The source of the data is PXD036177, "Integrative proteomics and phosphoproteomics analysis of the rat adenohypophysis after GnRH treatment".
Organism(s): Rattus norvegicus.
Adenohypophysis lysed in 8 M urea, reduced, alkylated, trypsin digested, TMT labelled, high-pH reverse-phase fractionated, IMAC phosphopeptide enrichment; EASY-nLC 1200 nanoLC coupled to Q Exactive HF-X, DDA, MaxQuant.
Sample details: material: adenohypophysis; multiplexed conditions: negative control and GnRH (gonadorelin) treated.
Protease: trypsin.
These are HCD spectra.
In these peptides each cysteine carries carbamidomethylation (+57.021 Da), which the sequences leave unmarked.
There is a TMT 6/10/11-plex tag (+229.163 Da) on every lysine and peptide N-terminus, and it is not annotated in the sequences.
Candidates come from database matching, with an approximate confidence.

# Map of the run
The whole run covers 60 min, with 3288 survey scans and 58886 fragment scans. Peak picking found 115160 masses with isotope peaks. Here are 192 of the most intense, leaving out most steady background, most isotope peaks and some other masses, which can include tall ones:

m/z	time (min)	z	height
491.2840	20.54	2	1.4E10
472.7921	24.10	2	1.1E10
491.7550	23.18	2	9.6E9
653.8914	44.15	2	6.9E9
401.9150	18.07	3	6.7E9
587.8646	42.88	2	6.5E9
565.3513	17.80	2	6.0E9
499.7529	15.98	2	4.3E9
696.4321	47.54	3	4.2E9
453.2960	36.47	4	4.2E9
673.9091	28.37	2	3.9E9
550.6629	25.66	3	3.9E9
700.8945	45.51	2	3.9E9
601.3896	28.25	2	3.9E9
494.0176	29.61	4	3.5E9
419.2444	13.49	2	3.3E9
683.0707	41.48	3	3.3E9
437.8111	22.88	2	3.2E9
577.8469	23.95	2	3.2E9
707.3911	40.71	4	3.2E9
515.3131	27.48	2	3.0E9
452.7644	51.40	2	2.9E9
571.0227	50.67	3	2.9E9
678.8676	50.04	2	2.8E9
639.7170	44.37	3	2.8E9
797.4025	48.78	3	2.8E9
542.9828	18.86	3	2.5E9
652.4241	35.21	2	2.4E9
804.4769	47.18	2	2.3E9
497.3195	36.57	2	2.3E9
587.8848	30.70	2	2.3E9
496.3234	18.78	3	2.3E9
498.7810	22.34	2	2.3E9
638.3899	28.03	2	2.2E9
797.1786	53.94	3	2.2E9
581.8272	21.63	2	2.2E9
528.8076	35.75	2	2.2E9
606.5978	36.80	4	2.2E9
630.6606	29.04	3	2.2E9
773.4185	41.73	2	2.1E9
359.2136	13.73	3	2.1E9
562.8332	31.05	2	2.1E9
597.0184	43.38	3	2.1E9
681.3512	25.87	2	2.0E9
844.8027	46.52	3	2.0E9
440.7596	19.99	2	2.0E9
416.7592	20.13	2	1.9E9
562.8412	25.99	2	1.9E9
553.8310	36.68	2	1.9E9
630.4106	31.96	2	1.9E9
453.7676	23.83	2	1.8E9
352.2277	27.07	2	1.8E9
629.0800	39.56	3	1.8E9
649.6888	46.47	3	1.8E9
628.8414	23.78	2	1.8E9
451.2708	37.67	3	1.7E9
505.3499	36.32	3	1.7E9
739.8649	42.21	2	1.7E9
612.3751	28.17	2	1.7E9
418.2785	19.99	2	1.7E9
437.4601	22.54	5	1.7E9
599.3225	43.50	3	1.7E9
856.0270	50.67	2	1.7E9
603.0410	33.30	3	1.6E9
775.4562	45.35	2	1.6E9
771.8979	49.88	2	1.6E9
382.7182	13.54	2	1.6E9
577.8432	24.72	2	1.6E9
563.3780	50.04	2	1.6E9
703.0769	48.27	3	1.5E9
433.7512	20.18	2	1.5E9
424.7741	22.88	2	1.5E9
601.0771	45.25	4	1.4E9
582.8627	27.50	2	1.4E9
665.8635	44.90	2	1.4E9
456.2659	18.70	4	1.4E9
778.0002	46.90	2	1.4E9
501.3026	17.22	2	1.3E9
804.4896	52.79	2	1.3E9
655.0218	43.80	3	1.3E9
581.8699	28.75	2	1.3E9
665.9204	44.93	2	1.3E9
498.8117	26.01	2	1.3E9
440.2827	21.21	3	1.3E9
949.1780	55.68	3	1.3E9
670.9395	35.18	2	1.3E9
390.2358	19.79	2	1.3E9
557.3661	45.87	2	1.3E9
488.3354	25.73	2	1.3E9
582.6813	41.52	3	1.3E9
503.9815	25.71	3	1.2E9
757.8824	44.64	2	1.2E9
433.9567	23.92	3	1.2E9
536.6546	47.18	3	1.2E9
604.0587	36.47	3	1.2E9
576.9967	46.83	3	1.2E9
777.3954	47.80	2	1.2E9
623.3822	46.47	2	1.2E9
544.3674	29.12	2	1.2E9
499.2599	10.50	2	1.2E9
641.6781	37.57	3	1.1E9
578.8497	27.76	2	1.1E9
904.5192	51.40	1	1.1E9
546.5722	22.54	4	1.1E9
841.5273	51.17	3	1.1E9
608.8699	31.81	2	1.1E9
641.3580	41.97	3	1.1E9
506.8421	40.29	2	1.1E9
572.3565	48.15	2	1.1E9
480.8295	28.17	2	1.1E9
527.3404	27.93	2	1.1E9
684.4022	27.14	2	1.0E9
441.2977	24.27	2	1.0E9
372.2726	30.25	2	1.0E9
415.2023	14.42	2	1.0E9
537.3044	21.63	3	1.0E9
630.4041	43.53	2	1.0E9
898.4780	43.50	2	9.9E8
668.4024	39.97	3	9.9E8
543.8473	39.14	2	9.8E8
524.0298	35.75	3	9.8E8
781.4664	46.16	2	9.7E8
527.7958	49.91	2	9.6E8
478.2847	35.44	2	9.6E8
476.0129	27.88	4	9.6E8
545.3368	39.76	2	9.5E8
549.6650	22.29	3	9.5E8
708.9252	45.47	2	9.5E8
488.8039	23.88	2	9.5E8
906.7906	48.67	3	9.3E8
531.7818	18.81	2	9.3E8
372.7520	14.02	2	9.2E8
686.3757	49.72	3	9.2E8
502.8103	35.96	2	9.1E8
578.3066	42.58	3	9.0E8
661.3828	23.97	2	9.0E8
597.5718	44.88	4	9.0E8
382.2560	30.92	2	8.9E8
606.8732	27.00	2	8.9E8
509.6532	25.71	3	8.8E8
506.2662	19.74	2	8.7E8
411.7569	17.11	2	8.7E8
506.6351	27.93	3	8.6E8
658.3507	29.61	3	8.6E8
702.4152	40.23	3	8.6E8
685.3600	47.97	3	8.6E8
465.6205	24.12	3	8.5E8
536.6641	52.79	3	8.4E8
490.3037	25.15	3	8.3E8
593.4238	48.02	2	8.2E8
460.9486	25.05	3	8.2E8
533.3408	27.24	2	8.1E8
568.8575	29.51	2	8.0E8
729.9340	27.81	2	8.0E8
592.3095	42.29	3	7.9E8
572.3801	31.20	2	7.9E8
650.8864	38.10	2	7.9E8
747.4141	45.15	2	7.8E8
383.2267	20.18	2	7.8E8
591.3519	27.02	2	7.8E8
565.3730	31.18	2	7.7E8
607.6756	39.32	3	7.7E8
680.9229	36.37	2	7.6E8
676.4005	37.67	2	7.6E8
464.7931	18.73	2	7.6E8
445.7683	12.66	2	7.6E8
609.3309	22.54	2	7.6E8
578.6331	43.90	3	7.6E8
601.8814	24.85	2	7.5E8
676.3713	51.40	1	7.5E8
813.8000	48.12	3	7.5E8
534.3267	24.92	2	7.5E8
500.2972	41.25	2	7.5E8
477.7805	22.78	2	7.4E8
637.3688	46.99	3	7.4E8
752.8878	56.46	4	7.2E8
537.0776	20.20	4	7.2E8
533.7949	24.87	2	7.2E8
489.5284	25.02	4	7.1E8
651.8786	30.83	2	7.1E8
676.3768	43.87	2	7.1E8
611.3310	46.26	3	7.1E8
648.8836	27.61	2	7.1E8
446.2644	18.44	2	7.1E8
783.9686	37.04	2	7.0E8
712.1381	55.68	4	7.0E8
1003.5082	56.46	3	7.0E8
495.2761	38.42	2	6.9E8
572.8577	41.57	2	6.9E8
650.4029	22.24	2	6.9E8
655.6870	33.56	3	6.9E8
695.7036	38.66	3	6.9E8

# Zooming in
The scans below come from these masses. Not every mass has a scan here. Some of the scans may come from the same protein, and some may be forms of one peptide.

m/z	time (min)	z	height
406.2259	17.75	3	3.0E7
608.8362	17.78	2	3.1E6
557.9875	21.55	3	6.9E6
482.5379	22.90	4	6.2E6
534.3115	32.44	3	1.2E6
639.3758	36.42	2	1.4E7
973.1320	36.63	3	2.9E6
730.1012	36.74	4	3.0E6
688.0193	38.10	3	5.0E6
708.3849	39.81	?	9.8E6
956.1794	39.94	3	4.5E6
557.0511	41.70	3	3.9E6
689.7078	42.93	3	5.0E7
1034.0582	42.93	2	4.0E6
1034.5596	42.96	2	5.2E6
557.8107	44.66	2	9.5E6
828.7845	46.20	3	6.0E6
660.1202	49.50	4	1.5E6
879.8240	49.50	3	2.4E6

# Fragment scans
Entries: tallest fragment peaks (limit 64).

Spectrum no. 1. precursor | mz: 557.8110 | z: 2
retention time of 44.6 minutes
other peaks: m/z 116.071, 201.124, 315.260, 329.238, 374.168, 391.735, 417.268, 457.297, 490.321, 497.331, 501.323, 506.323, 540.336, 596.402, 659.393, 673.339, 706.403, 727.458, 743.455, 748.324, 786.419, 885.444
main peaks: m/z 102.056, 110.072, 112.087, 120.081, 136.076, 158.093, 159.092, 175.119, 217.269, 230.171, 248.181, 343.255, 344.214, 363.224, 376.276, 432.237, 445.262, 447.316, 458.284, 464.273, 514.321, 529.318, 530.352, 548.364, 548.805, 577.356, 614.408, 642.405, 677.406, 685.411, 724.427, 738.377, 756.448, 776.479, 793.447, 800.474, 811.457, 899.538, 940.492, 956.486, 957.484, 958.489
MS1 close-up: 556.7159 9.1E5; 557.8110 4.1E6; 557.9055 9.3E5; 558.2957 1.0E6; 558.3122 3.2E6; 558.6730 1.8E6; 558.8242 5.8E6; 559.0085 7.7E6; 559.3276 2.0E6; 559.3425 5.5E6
Annotation: 102.056 is E immonium, 112.087 is R-NH3 immonium, 120.081 is F immonium, 158.093 is y1-NH3, 175.119 is y1, 230.171 is tag ion, 374.168 is y3-NH3, 464.273 is b2, 548.805 is precursor-H2O^2+, 577.356 is b3, 724.427 is b4, 738.377 is y6, 793.447 is b5-H2O, 811.457 is b5, 940.492 is b6
Sequence: FSLFSER
Certainty: high

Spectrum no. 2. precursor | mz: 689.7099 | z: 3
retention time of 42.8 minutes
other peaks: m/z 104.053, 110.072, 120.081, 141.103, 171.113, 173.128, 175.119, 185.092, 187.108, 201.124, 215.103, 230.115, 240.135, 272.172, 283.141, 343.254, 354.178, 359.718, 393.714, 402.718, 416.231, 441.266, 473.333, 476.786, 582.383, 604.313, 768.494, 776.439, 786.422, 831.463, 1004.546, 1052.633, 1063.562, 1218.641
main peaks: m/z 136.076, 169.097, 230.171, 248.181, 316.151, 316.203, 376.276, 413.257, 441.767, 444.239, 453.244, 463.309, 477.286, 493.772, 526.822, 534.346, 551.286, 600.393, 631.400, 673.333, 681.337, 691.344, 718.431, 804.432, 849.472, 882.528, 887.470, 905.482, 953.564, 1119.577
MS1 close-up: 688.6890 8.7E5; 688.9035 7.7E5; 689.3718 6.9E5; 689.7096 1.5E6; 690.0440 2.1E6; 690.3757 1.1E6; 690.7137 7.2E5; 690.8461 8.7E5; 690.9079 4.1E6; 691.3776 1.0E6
Annotation: 104.053 is M immonium, 141.103 is int. PA-CO, 169.097 is int. PA, 173.128 is int. SL-CO, 185.092 is int. SP, 187.108 is int. VD-CO, 201.124 is int. SL, 215.103 is int. VD, 230.171 is tag ion, 316.151 is int. TVD, 316.203 is y4^2+, 359.718 is y5^2+, 376.276 is y1, 416.231 is b2, 463.309 is y2, 534.346 is y3, 604.313 is b4, 631.400 is y4, 673.333 is b5-H2O, 691.344 is b5, 718.431 is y5, 776.439 is a6, 786.422 is b6-H2O, 804.432 is b6, 831.463 is y6-H2O, 849.472 is y6, 887.470 is b7-H2O, 905.482 is b7, 1004.546 is b8, 1063.562 is y8, 1119.577 is b9, 1218.641 is b10
Sequence: ADTSSLTVDVMSPASK
Certainty: high

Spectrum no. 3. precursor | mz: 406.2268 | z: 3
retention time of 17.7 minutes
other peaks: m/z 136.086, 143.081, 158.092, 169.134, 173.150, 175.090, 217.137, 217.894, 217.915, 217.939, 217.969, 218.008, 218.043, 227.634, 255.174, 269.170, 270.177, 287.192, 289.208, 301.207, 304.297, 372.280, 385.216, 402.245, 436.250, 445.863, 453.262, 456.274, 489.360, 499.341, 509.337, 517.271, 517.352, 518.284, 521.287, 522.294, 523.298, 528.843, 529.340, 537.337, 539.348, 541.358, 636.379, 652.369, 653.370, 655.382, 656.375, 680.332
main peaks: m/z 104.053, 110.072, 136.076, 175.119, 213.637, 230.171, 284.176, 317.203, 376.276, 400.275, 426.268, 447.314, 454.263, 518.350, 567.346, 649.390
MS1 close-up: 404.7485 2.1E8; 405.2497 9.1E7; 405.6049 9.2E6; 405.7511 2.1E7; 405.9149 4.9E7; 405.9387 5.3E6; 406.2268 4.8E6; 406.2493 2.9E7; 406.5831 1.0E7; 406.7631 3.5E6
Annotation: 110.072 is H immonium, 136.076 is Y immonium, 158.092 is y1-NH3, 175.119 is y1, 230.171 is tag ion, 269.170 is b3^2+, 287.192 is b1, 372.280 is a2, 385.216 is y3-NH3, 400.275 is b2, 402.245 is y3, 509.337 is a3, 517.271 is y4, 537.337 is b3, 680.332 is y5
Sequence: GLHYDVQR
Certainty: high

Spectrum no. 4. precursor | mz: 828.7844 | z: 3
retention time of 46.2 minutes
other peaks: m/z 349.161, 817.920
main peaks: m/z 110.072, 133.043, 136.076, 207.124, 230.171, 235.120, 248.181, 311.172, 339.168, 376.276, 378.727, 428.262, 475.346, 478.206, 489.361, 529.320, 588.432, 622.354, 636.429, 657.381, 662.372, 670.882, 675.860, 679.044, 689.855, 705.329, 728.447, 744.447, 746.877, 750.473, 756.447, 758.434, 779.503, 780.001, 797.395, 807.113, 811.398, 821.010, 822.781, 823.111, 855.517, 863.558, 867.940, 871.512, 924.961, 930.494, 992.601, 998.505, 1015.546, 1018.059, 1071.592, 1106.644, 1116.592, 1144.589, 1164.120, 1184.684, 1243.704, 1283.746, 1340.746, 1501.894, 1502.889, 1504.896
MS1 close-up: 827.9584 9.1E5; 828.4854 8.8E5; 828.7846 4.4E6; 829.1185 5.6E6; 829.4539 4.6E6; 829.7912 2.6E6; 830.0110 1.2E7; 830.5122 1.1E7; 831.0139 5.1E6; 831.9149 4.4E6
Annotation: 110.072 is H immonium, 133.043 is C(cam) immonium, 207.124 is int. PH-CO, 230.171 is tag ion, 235.120 is int. PH, 349.161 is int. PHN, 376.276 is y1, 478.206 is int. EPHN, 489.361 is y2, 529.320 is b3, 622.354 is y8^2+, 636.429 is y3, 657.381 is b4, 662.372 is y9-NH3^2+, 670.882 is y9^2+, 689.855 is b10^2+, 705.329 is int. PHNEIN, 728.447 is a5, 746.877 is b11^2+, 750.473 is y4, 756.447 is b5, 811.398 is b12^2+, 822.781 is precursor-H2O^3+, 823.111 is precursor-NH3^3+, 855.517 is b6, 863.558 is y5, 867.940 is b13^2+, 924.961 is b14^2+, 992.601 is y6, 998.505 is b15^2+, 1015.546 is b7, 1106.644 is y7, 1116.592 is a8, 1144.589 is b8, 1243.704 is y8, 1340.746 is y9
Sequence: GLEQVVCEPHNEINFLK
Certainty: high

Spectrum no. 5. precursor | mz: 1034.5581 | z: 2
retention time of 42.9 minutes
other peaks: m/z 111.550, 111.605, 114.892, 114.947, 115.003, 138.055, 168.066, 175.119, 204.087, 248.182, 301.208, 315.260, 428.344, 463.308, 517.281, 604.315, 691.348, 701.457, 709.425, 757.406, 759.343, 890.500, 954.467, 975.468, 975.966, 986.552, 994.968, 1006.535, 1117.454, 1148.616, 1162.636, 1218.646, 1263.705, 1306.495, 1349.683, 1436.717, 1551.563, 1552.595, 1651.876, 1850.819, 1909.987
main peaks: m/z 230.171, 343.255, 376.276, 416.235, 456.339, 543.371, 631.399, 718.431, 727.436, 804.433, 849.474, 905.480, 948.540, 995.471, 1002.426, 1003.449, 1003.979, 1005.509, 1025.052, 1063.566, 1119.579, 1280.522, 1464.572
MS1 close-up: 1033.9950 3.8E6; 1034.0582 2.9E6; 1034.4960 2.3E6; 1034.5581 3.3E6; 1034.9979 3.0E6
Annotation: 230.171 is tag ion, 301.208 is b1, 376.276 is y1, 416.235 is b2, 463.308 is y2, 517.281 is b3, 604.315 is b4, 631.399 is y4, 691.348 is b5, 718.431 is y5, 804.433 is b6, 849.474 is y6, 905.480 is b7, 948.540 is y7, 1025.052 is precursor-H2O^2+, 1063.566 is y8, 1119.579 is b9, 1162.636 is y9, 1218.646 is b10, 1349.683 is b11, 1436.717 is b12, 1651.876 is y14
Sequence: ADTSSLTVDVMSPASK picked at isotope +1
Certainty: high

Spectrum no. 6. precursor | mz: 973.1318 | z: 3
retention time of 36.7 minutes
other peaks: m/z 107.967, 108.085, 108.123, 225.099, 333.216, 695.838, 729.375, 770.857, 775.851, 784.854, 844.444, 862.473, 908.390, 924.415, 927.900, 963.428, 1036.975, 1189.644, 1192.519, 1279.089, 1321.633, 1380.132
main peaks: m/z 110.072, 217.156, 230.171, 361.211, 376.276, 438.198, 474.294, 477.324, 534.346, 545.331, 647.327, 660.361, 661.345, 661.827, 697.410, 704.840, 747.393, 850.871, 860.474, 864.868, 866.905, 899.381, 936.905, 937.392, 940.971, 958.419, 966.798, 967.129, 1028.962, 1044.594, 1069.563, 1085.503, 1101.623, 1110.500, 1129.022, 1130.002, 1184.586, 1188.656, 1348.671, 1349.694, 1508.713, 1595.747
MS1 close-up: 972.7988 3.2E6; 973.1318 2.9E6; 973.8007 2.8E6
Annotation: 110.072 is H immonium, 225.099 is int. HS, 230.171 is tag ion, 333.216 is a1, 361.211 is b1, 376.276 is y1, 438.198 is int. PPQD, 474.294 is b2, 477.324 is y2, 534.346 is y3, 545.331 is b3, 660.361 is b4, 695.838 is b11-H2O^2+, 697.410 is y4, 704.840 is b11^2+, 729.375 is b5-H2O, 747.393 is b5, 775.851 is b12-H2O^2+, 784.854 is b12^2+, 844.444 is b6, 860.474 is y5, 864.868 is b13^2+, 866.905 is y13^2+, 899.381 is b14-H2O^2+, 908.390 is b14^2+, 924.415 is y14^2+, 927.900 is b15-H2O^2+, 936.905 is b15^2+, 963.428 is b16-H2O^2+, 966.798 is precursor-H2O^3+, 967.129 is precursor-NH3^3+, 1028.962 is b17^2+, 1036.975 is y16^2+, 1044.594 is y7, 1069.563 is b8, 1085.503 is y17^2+, 1101.623 is y8, 1110.500 is b18^2+, 1129.022 is y18^2+, 1184.586 is b9, 1188.656 is y9, 1321.633 is b10, 1348.671 is y10, 1508.713 is y11, 1595.747 is y12
Sequence: MLADSPPQDHSCCSGALYYGTK picked at isotope +1
Certainty: high

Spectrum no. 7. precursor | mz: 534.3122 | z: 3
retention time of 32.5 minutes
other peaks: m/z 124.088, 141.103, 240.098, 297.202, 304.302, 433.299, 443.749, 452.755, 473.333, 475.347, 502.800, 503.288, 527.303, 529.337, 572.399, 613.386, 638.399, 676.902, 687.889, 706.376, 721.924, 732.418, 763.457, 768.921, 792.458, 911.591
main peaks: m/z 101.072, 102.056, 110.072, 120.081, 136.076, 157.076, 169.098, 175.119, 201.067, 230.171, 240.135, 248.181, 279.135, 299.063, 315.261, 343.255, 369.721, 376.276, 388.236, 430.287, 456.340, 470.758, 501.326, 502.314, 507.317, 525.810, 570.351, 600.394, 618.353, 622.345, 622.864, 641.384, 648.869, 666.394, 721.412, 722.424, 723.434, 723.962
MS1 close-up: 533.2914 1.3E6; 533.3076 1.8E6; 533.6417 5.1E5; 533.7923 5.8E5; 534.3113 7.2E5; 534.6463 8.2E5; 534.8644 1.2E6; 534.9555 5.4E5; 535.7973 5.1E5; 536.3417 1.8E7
Annotation: 230.171 is tag ion, 240.135 is int. APA, 376.276 is y1, 507.317 is y2, 570.351 is b4, 613.386 is a5, 622.345 is y3, 641.384 is b5, 721.412 is y4, 792.458 is y5
Sequence: TAPAAPAAVDMK
Certainty: high

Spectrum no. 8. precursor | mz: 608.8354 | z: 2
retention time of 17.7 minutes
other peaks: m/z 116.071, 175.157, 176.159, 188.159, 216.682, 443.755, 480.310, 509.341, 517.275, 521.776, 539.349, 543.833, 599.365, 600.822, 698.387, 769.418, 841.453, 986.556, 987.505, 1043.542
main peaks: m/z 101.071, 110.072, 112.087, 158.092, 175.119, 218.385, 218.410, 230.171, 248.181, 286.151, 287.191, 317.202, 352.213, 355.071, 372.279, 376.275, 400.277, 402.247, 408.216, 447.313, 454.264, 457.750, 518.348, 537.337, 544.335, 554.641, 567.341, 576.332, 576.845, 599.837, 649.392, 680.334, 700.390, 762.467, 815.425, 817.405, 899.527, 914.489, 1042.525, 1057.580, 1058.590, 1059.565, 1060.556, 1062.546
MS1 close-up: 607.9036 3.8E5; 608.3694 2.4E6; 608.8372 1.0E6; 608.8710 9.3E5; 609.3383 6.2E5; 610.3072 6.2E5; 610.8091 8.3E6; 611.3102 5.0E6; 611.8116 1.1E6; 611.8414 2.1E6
The same neutral mass as scan 3, in a different charge state and at about the same time. Recurring here: scan 3's b1, b2, b3, y1, y3, y4 and y5.
Annotation: 101.071 is Q immonium, 110.072 is H immonium, 112.087 is R-NH3 immonium, 158.092 is y1-NH3, 175.119 is y1, 230.171 is tag ion, 286.151 is y2-NH3, 287.191 is b1, 372.279 is a2, 400.277 is b2, 402.247 is y3, 408.216 is b5^2+, 457.750 is b6^2+, 509.341 is a3, 517.275 is y4, 521.776 is b7^2+, 537.337 is b3, 599.837 is precursor-H2O^2+, 680.334 is y5, 700.390 is b4, 815.425 is b5, 817.405 is y6, 914.489 is b6
Sequence: GLHYDVQR
Certainty: high
Likely also present: SHIMAAK (2+), giving 376.275 is y1, 447.313 is y2, 454.264 is b2, 518.348 is y3, 649.392 is y4, 698.387 is b4, 769.418 is b5

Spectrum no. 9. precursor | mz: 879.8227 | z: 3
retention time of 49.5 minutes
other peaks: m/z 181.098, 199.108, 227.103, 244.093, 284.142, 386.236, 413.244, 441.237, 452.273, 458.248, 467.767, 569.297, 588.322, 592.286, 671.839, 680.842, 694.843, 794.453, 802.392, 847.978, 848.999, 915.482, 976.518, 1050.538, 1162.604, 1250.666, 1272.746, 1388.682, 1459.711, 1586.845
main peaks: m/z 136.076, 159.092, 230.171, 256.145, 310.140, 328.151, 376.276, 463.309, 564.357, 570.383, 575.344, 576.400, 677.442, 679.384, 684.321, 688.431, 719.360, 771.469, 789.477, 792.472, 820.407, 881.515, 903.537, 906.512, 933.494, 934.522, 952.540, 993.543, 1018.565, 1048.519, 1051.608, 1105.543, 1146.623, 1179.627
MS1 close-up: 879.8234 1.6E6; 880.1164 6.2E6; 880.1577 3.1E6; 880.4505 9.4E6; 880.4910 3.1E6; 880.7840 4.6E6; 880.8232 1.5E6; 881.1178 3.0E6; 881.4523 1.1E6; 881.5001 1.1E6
Annotation: 136.076 is Y immonium, 181.098 is int. PT-H2O, 199.108 is int. PT, 227.103 is int. PE, 230.171 is tag ion, 244.093 is int. QD, 310.140 is int. PTE-H2O, 328.151 is int. PTE, 376.276 is y1, 441.237 is int. PTEI, 452.273 is y6^2+, 463.309 is y2, 569.297 is int. PTEIQ, 575.344 is b3, 677.442 is y4, 684.321 is int. PTEIQD, 688.431 is b4, 771.469 is b5-H2O, 789.477 is b5, 903.537 is y6, 934.522 is b6-H2O, 952.540 is b6, 1018.565 is y7, 1051.608 is b7, 1146.623 is y8, 1586.845 is y12
Sequence: TLMITYVPTEIQDPETISK
Certainty: high

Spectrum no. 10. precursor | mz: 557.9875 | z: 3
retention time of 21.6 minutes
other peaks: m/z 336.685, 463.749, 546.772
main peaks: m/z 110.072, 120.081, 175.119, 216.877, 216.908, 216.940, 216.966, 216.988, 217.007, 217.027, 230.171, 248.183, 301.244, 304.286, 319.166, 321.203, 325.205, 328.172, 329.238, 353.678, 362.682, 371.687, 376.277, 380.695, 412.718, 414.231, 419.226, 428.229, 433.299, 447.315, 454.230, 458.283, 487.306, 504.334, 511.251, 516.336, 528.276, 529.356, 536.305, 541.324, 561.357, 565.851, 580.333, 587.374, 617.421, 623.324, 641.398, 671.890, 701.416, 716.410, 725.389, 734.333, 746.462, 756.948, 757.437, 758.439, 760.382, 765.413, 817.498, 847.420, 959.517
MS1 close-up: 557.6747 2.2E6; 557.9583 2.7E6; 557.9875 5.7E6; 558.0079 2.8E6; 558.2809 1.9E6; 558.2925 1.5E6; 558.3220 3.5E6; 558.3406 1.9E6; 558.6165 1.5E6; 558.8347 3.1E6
Annotation: 110.072 is H immonium, 230.171 is tag ion, 319.166 is b4-H2O^2+, 328.172 is b4^2+, 362.682 is b5-H2O^2+, 371.687 is b5^2+, 376.277 is y1, 419.226 is b6-H2O^2+, 428.229 is b6^2+, 463.749 is b7^2+, 487.306 is y2-NH3, 504.334 is y2, 617.421 is y3, 746.462 is y4, 817.498 is y5
Sequence: NSHSSIAEIQK
Certainty: high

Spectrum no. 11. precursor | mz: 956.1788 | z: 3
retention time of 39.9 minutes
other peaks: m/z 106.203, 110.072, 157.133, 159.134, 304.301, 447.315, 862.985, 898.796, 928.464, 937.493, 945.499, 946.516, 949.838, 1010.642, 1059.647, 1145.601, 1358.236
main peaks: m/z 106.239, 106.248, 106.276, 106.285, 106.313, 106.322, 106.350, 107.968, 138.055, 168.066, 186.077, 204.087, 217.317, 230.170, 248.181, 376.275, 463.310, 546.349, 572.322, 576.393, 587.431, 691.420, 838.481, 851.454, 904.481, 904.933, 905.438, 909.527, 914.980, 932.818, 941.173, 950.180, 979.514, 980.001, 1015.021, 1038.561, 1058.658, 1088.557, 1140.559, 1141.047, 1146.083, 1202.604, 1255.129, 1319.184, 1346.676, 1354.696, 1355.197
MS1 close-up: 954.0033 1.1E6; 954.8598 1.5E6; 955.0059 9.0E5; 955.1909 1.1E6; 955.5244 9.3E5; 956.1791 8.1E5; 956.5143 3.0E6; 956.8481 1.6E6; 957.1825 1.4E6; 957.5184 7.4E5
Annotation: no ion series assigned
Sequence: no peptide assigned

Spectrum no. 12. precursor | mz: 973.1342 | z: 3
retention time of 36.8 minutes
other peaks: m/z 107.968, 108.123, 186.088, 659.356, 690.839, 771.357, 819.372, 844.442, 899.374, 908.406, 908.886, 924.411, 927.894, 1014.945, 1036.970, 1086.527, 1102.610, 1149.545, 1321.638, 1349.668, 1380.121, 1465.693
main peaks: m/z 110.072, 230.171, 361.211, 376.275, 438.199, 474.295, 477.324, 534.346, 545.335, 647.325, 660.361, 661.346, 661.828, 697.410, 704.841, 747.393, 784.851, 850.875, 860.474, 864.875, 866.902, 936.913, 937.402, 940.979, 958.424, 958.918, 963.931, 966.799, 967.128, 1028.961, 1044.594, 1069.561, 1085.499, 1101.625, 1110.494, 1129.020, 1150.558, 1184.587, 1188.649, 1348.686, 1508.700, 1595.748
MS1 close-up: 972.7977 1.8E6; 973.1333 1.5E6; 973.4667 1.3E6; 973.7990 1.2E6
Annotation: 110.072 is H immonium, 230.171 is tag ion, 361.211 is b1, 376.275 is y1, 438.199 is int. PPQD, 474.295 is b2, 477.324 is y2, 534.346 is y3, 545.335 is b3, 660.361 is b4, 697.410 is y4, 704.841 is b11^2+, 747.393 is b5, 784.851 is b12^2+, 844.442 is b6, 860.474 is y5, 864.875 is b13^2+, 866.902 is y13^2+, 899.374 is b14-H2O^2+, 924.411 is y14^2+, 927.894 is b15-H2O^2+, 936.913 is b15^2+, 966.799 is precursor-H2O^3+, 967.128 is precursor-NH3^3+, 1028.961 is b17^2+, 1036.970 is y16^2+, 1044.594 is y7, 1069.561 is b8, 1085.499 is y17^2+, 1101.625 is y8, 1110.494 is b18^2+, 1129.020 is y18^2+, 1184.587 is b9, 1188.649 is y9, 1321.638 is b10, 1348.686 is y10, 1508.700 is y11, 1595.748 is y12
Sequence: MLADSPPQDHSCCSGALYYGTK picked at isotope +1
Certainty: high

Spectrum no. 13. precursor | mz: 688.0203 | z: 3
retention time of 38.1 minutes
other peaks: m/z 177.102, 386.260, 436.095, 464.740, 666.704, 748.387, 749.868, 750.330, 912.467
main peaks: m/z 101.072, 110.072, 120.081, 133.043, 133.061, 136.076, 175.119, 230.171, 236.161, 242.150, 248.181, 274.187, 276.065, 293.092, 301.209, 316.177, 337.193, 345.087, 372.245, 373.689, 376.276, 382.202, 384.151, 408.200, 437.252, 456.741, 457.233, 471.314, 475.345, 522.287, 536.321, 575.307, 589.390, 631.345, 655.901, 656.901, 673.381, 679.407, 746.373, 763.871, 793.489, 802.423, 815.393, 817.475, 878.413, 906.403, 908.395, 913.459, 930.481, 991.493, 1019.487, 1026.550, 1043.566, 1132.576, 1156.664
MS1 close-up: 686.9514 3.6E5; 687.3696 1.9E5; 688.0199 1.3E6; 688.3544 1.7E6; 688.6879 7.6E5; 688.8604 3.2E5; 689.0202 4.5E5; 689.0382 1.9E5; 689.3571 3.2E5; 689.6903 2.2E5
Annotation: 101.072 is Q immonium, 110.072 is H immonium, 133.043 is C(cam) immonium, 136.076 is Y immonium, 175.119 is y1, 230.171 is tag ion, 242.150 is int. LQ, 274.187 is y2, 276.065 is int. CD, 301.209 is b1, 337.193 is y5^2+, 372.245 is b2, 436.095 is int. CDC, 437.252 is y3, 456.741 is y7-H2O^2+, 457.233 is y7-NH3^2+, 471.314 is b3, 522.287 is y8^2+, 536.321 is y4, 631.345 is b4, 673.381 is y5, 746.373 is b5, 763.871 is b11^2+, 802.423 is y6, 878.413 is a6, 906.403 is b6, 912.467 is y7-H2O, 913.459 is y7-NH3, 930.481 is y7, 991.493 is a7, 1019.487 is b7, 1043.566 is y8, 1132.576 is b8
Sequence: AAVCDCILQEHVYVR
Certainty: high

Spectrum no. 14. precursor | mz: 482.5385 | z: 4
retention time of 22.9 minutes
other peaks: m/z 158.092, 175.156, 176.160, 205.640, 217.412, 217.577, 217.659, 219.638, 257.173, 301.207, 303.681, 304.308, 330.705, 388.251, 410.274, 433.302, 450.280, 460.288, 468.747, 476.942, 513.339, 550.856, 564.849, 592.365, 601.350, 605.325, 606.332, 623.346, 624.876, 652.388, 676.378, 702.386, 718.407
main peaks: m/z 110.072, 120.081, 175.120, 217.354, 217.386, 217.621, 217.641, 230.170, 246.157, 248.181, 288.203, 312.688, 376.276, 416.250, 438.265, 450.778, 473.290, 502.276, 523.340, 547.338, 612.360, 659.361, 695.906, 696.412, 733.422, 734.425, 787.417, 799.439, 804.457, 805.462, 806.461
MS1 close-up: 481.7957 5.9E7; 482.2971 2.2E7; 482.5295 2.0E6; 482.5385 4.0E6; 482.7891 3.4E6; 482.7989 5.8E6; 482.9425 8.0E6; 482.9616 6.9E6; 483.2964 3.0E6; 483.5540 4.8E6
Annotation: 110.072 is H immonium, 120.081 is F immonium, 158.092 is y1-NH3, 175.120 is y1, 219.638 is b2^2+, 230.170 is tag ion, 301.207 is b1, 303.681 is b4-H2O^2+, 312.688 is b4^2+, 410.274 is a2, 438.265 is b2, 502.276 is y4, 564.849 is b6^2+, 592.365 is int. SFK, 601.350 is y5, 652.388 is y9^2+, 695.906 is y10^2+, 696.412 is y10^2+ isotope, 702.386 is y6, 799.439 is y7, 804.457 is b11-NH3^2+, 805.462 is y12-NH3^2+
Sequence: AHVSFKPTVAQQR
Certainty: high

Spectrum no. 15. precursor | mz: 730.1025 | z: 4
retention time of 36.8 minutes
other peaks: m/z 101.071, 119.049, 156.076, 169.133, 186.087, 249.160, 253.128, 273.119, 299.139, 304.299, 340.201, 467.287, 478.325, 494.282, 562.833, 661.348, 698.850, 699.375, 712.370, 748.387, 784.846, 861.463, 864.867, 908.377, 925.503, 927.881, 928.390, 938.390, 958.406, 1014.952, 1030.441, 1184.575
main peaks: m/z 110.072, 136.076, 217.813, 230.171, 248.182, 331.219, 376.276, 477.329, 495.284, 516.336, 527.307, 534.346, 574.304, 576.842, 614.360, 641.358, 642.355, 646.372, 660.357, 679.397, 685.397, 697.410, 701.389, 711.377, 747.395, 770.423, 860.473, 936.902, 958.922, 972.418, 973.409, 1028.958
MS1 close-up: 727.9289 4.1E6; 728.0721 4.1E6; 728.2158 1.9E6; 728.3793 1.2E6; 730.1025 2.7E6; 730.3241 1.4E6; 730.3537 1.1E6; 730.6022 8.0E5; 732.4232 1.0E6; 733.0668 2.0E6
Annotation: 101.071 is Q immonium, 110.072 is H immonium, 136.076 is Y immonium, 230.171 is tag ion, 340.201 is y4-H2O^2+, 376.276 is y1, 477.329 is y2, 516.336 is y3-H2O, 534.346 is y3, 642.355 is b4-H2O, 660.357 is b4, 679.397 is y4-H2O, 697.410 is y4, 747.395 is b5, 784.846 is b12^2+, 860.473 is y5, 864.867 is b13^2+, 908.377 is b14^2+, 927.881 is b15-H2O^2+, 928.390 is b15-NH3^2+, 936.902 is b15^2+, 972.418 is b16^2+, 1028.958 is b17^2+, 1184.575 is b9
Sequence: MLADSPPQDHSCCSGALYYGTK picked at isotope +1
Certainty: high

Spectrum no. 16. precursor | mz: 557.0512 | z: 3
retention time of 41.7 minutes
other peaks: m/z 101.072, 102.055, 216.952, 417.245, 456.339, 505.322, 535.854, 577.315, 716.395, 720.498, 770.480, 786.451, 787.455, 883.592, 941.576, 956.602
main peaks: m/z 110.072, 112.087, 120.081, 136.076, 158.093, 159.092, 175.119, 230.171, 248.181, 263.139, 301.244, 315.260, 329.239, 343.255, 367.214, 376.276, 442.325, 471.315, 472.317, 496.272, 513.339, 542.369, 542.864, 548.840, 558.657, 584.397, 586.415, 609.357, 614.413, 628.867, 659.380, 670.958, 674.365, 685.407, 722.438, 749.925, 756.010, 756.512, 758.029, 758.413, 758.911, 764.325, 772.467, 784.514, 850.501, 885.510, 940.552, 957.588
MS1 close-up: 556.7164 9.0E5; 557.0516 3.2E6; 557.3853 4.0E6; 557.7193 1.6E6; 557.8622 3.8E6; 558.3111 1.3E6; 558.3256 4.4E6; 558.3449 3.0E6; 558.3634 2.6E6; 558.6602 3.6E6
Annotation: 230.171 is tag ion, 301.244 is a1, 329.239 is b1, 376.276 is y1, 442.325 is b2, 542.369 is b6^2+, 586.415 is y3, 614.413 is y7^2+, 670.958 is y8^2+
Sequence: VINLGKPLK
Certainty: fairly high

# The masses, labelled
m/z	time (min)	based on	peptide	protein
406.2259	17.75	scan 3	GLHYDVQR	Nt5dc3
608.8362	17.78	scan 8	GLHYDVQR	Nt5dc3
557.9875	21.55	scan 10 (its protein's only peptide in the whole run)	NSHSSIAEIQK	Vps37a (rests on one peptide)
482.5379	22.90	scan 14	AHVSFKPTVAQQR	Itih2
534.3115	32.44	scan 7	TAPAAPAAVDMK	Nt5dc3
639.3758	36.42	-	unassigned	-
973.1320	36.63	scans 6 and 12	MLADSPPQDHSCCSGALYYGTK picked at isotope +1	Itih2
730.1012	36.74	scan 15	MLADSPPQDHSCCSGALYYGTK picked at isotope +1	Itih2
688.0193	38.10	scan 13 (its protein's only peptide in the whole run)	AAVCDCILQEHVYVR	Mrps30 (rests on one peptide)
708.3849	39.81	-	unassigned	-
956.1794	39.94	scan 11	unassigned	-
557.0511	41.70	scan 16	VINLGKPLK	Itga6
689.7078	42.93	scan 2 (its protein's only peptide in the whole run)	ADTSSLTVDVMSPASK	Gorasp2 (rests on one peptide)
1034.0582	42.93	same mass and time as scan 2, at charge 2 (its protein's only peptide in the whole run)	ADTSSLTVDVMSPASK	Gorasp2 (rests on one peptide)
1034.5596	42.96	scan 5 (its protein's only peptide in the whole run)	ADTSSLTVDVMSPASK picked at isotope +1	Gorasp2 (rests on one peptide)
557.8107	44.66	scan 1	FSLFSER	Itga6
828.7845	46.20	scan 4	GLEQVVCEPHNEINFLK	Itga6
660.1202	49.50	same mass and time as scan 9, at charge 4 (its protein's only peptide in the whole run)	TLMITYVPTEIQDPETISK	Tmem63c (rests on one peptide)
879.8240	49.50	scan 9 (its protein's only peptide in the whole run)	TLMITYVPTEIQDPETISK	Tmem63c (rests on one peptide)

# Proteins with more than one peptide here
- Scans 1, 4 and 16: 3 peptides of Integrin subunit alpha 6 (Itga6, A0ABK0LL92). These scans cover residues 875-883, 914-930 and 954-960 of its 1129 residues.
- Scans 3, 7 and 8: 2 peptides of 5'-nucleotidase domain containing 3 (Nt5dc3, D3ZAI6). These scans cover residues 41-52 and 147-154 of its 546 residues.
- Scans 6, 12, 14 and 15: 2 peptides of Inter-alpha-trypsin inhibitor heavy chain 2 (Itih2, A0A8I5ZVC4). These scans cover residues 251-263 and 643-664 of its 950 residues.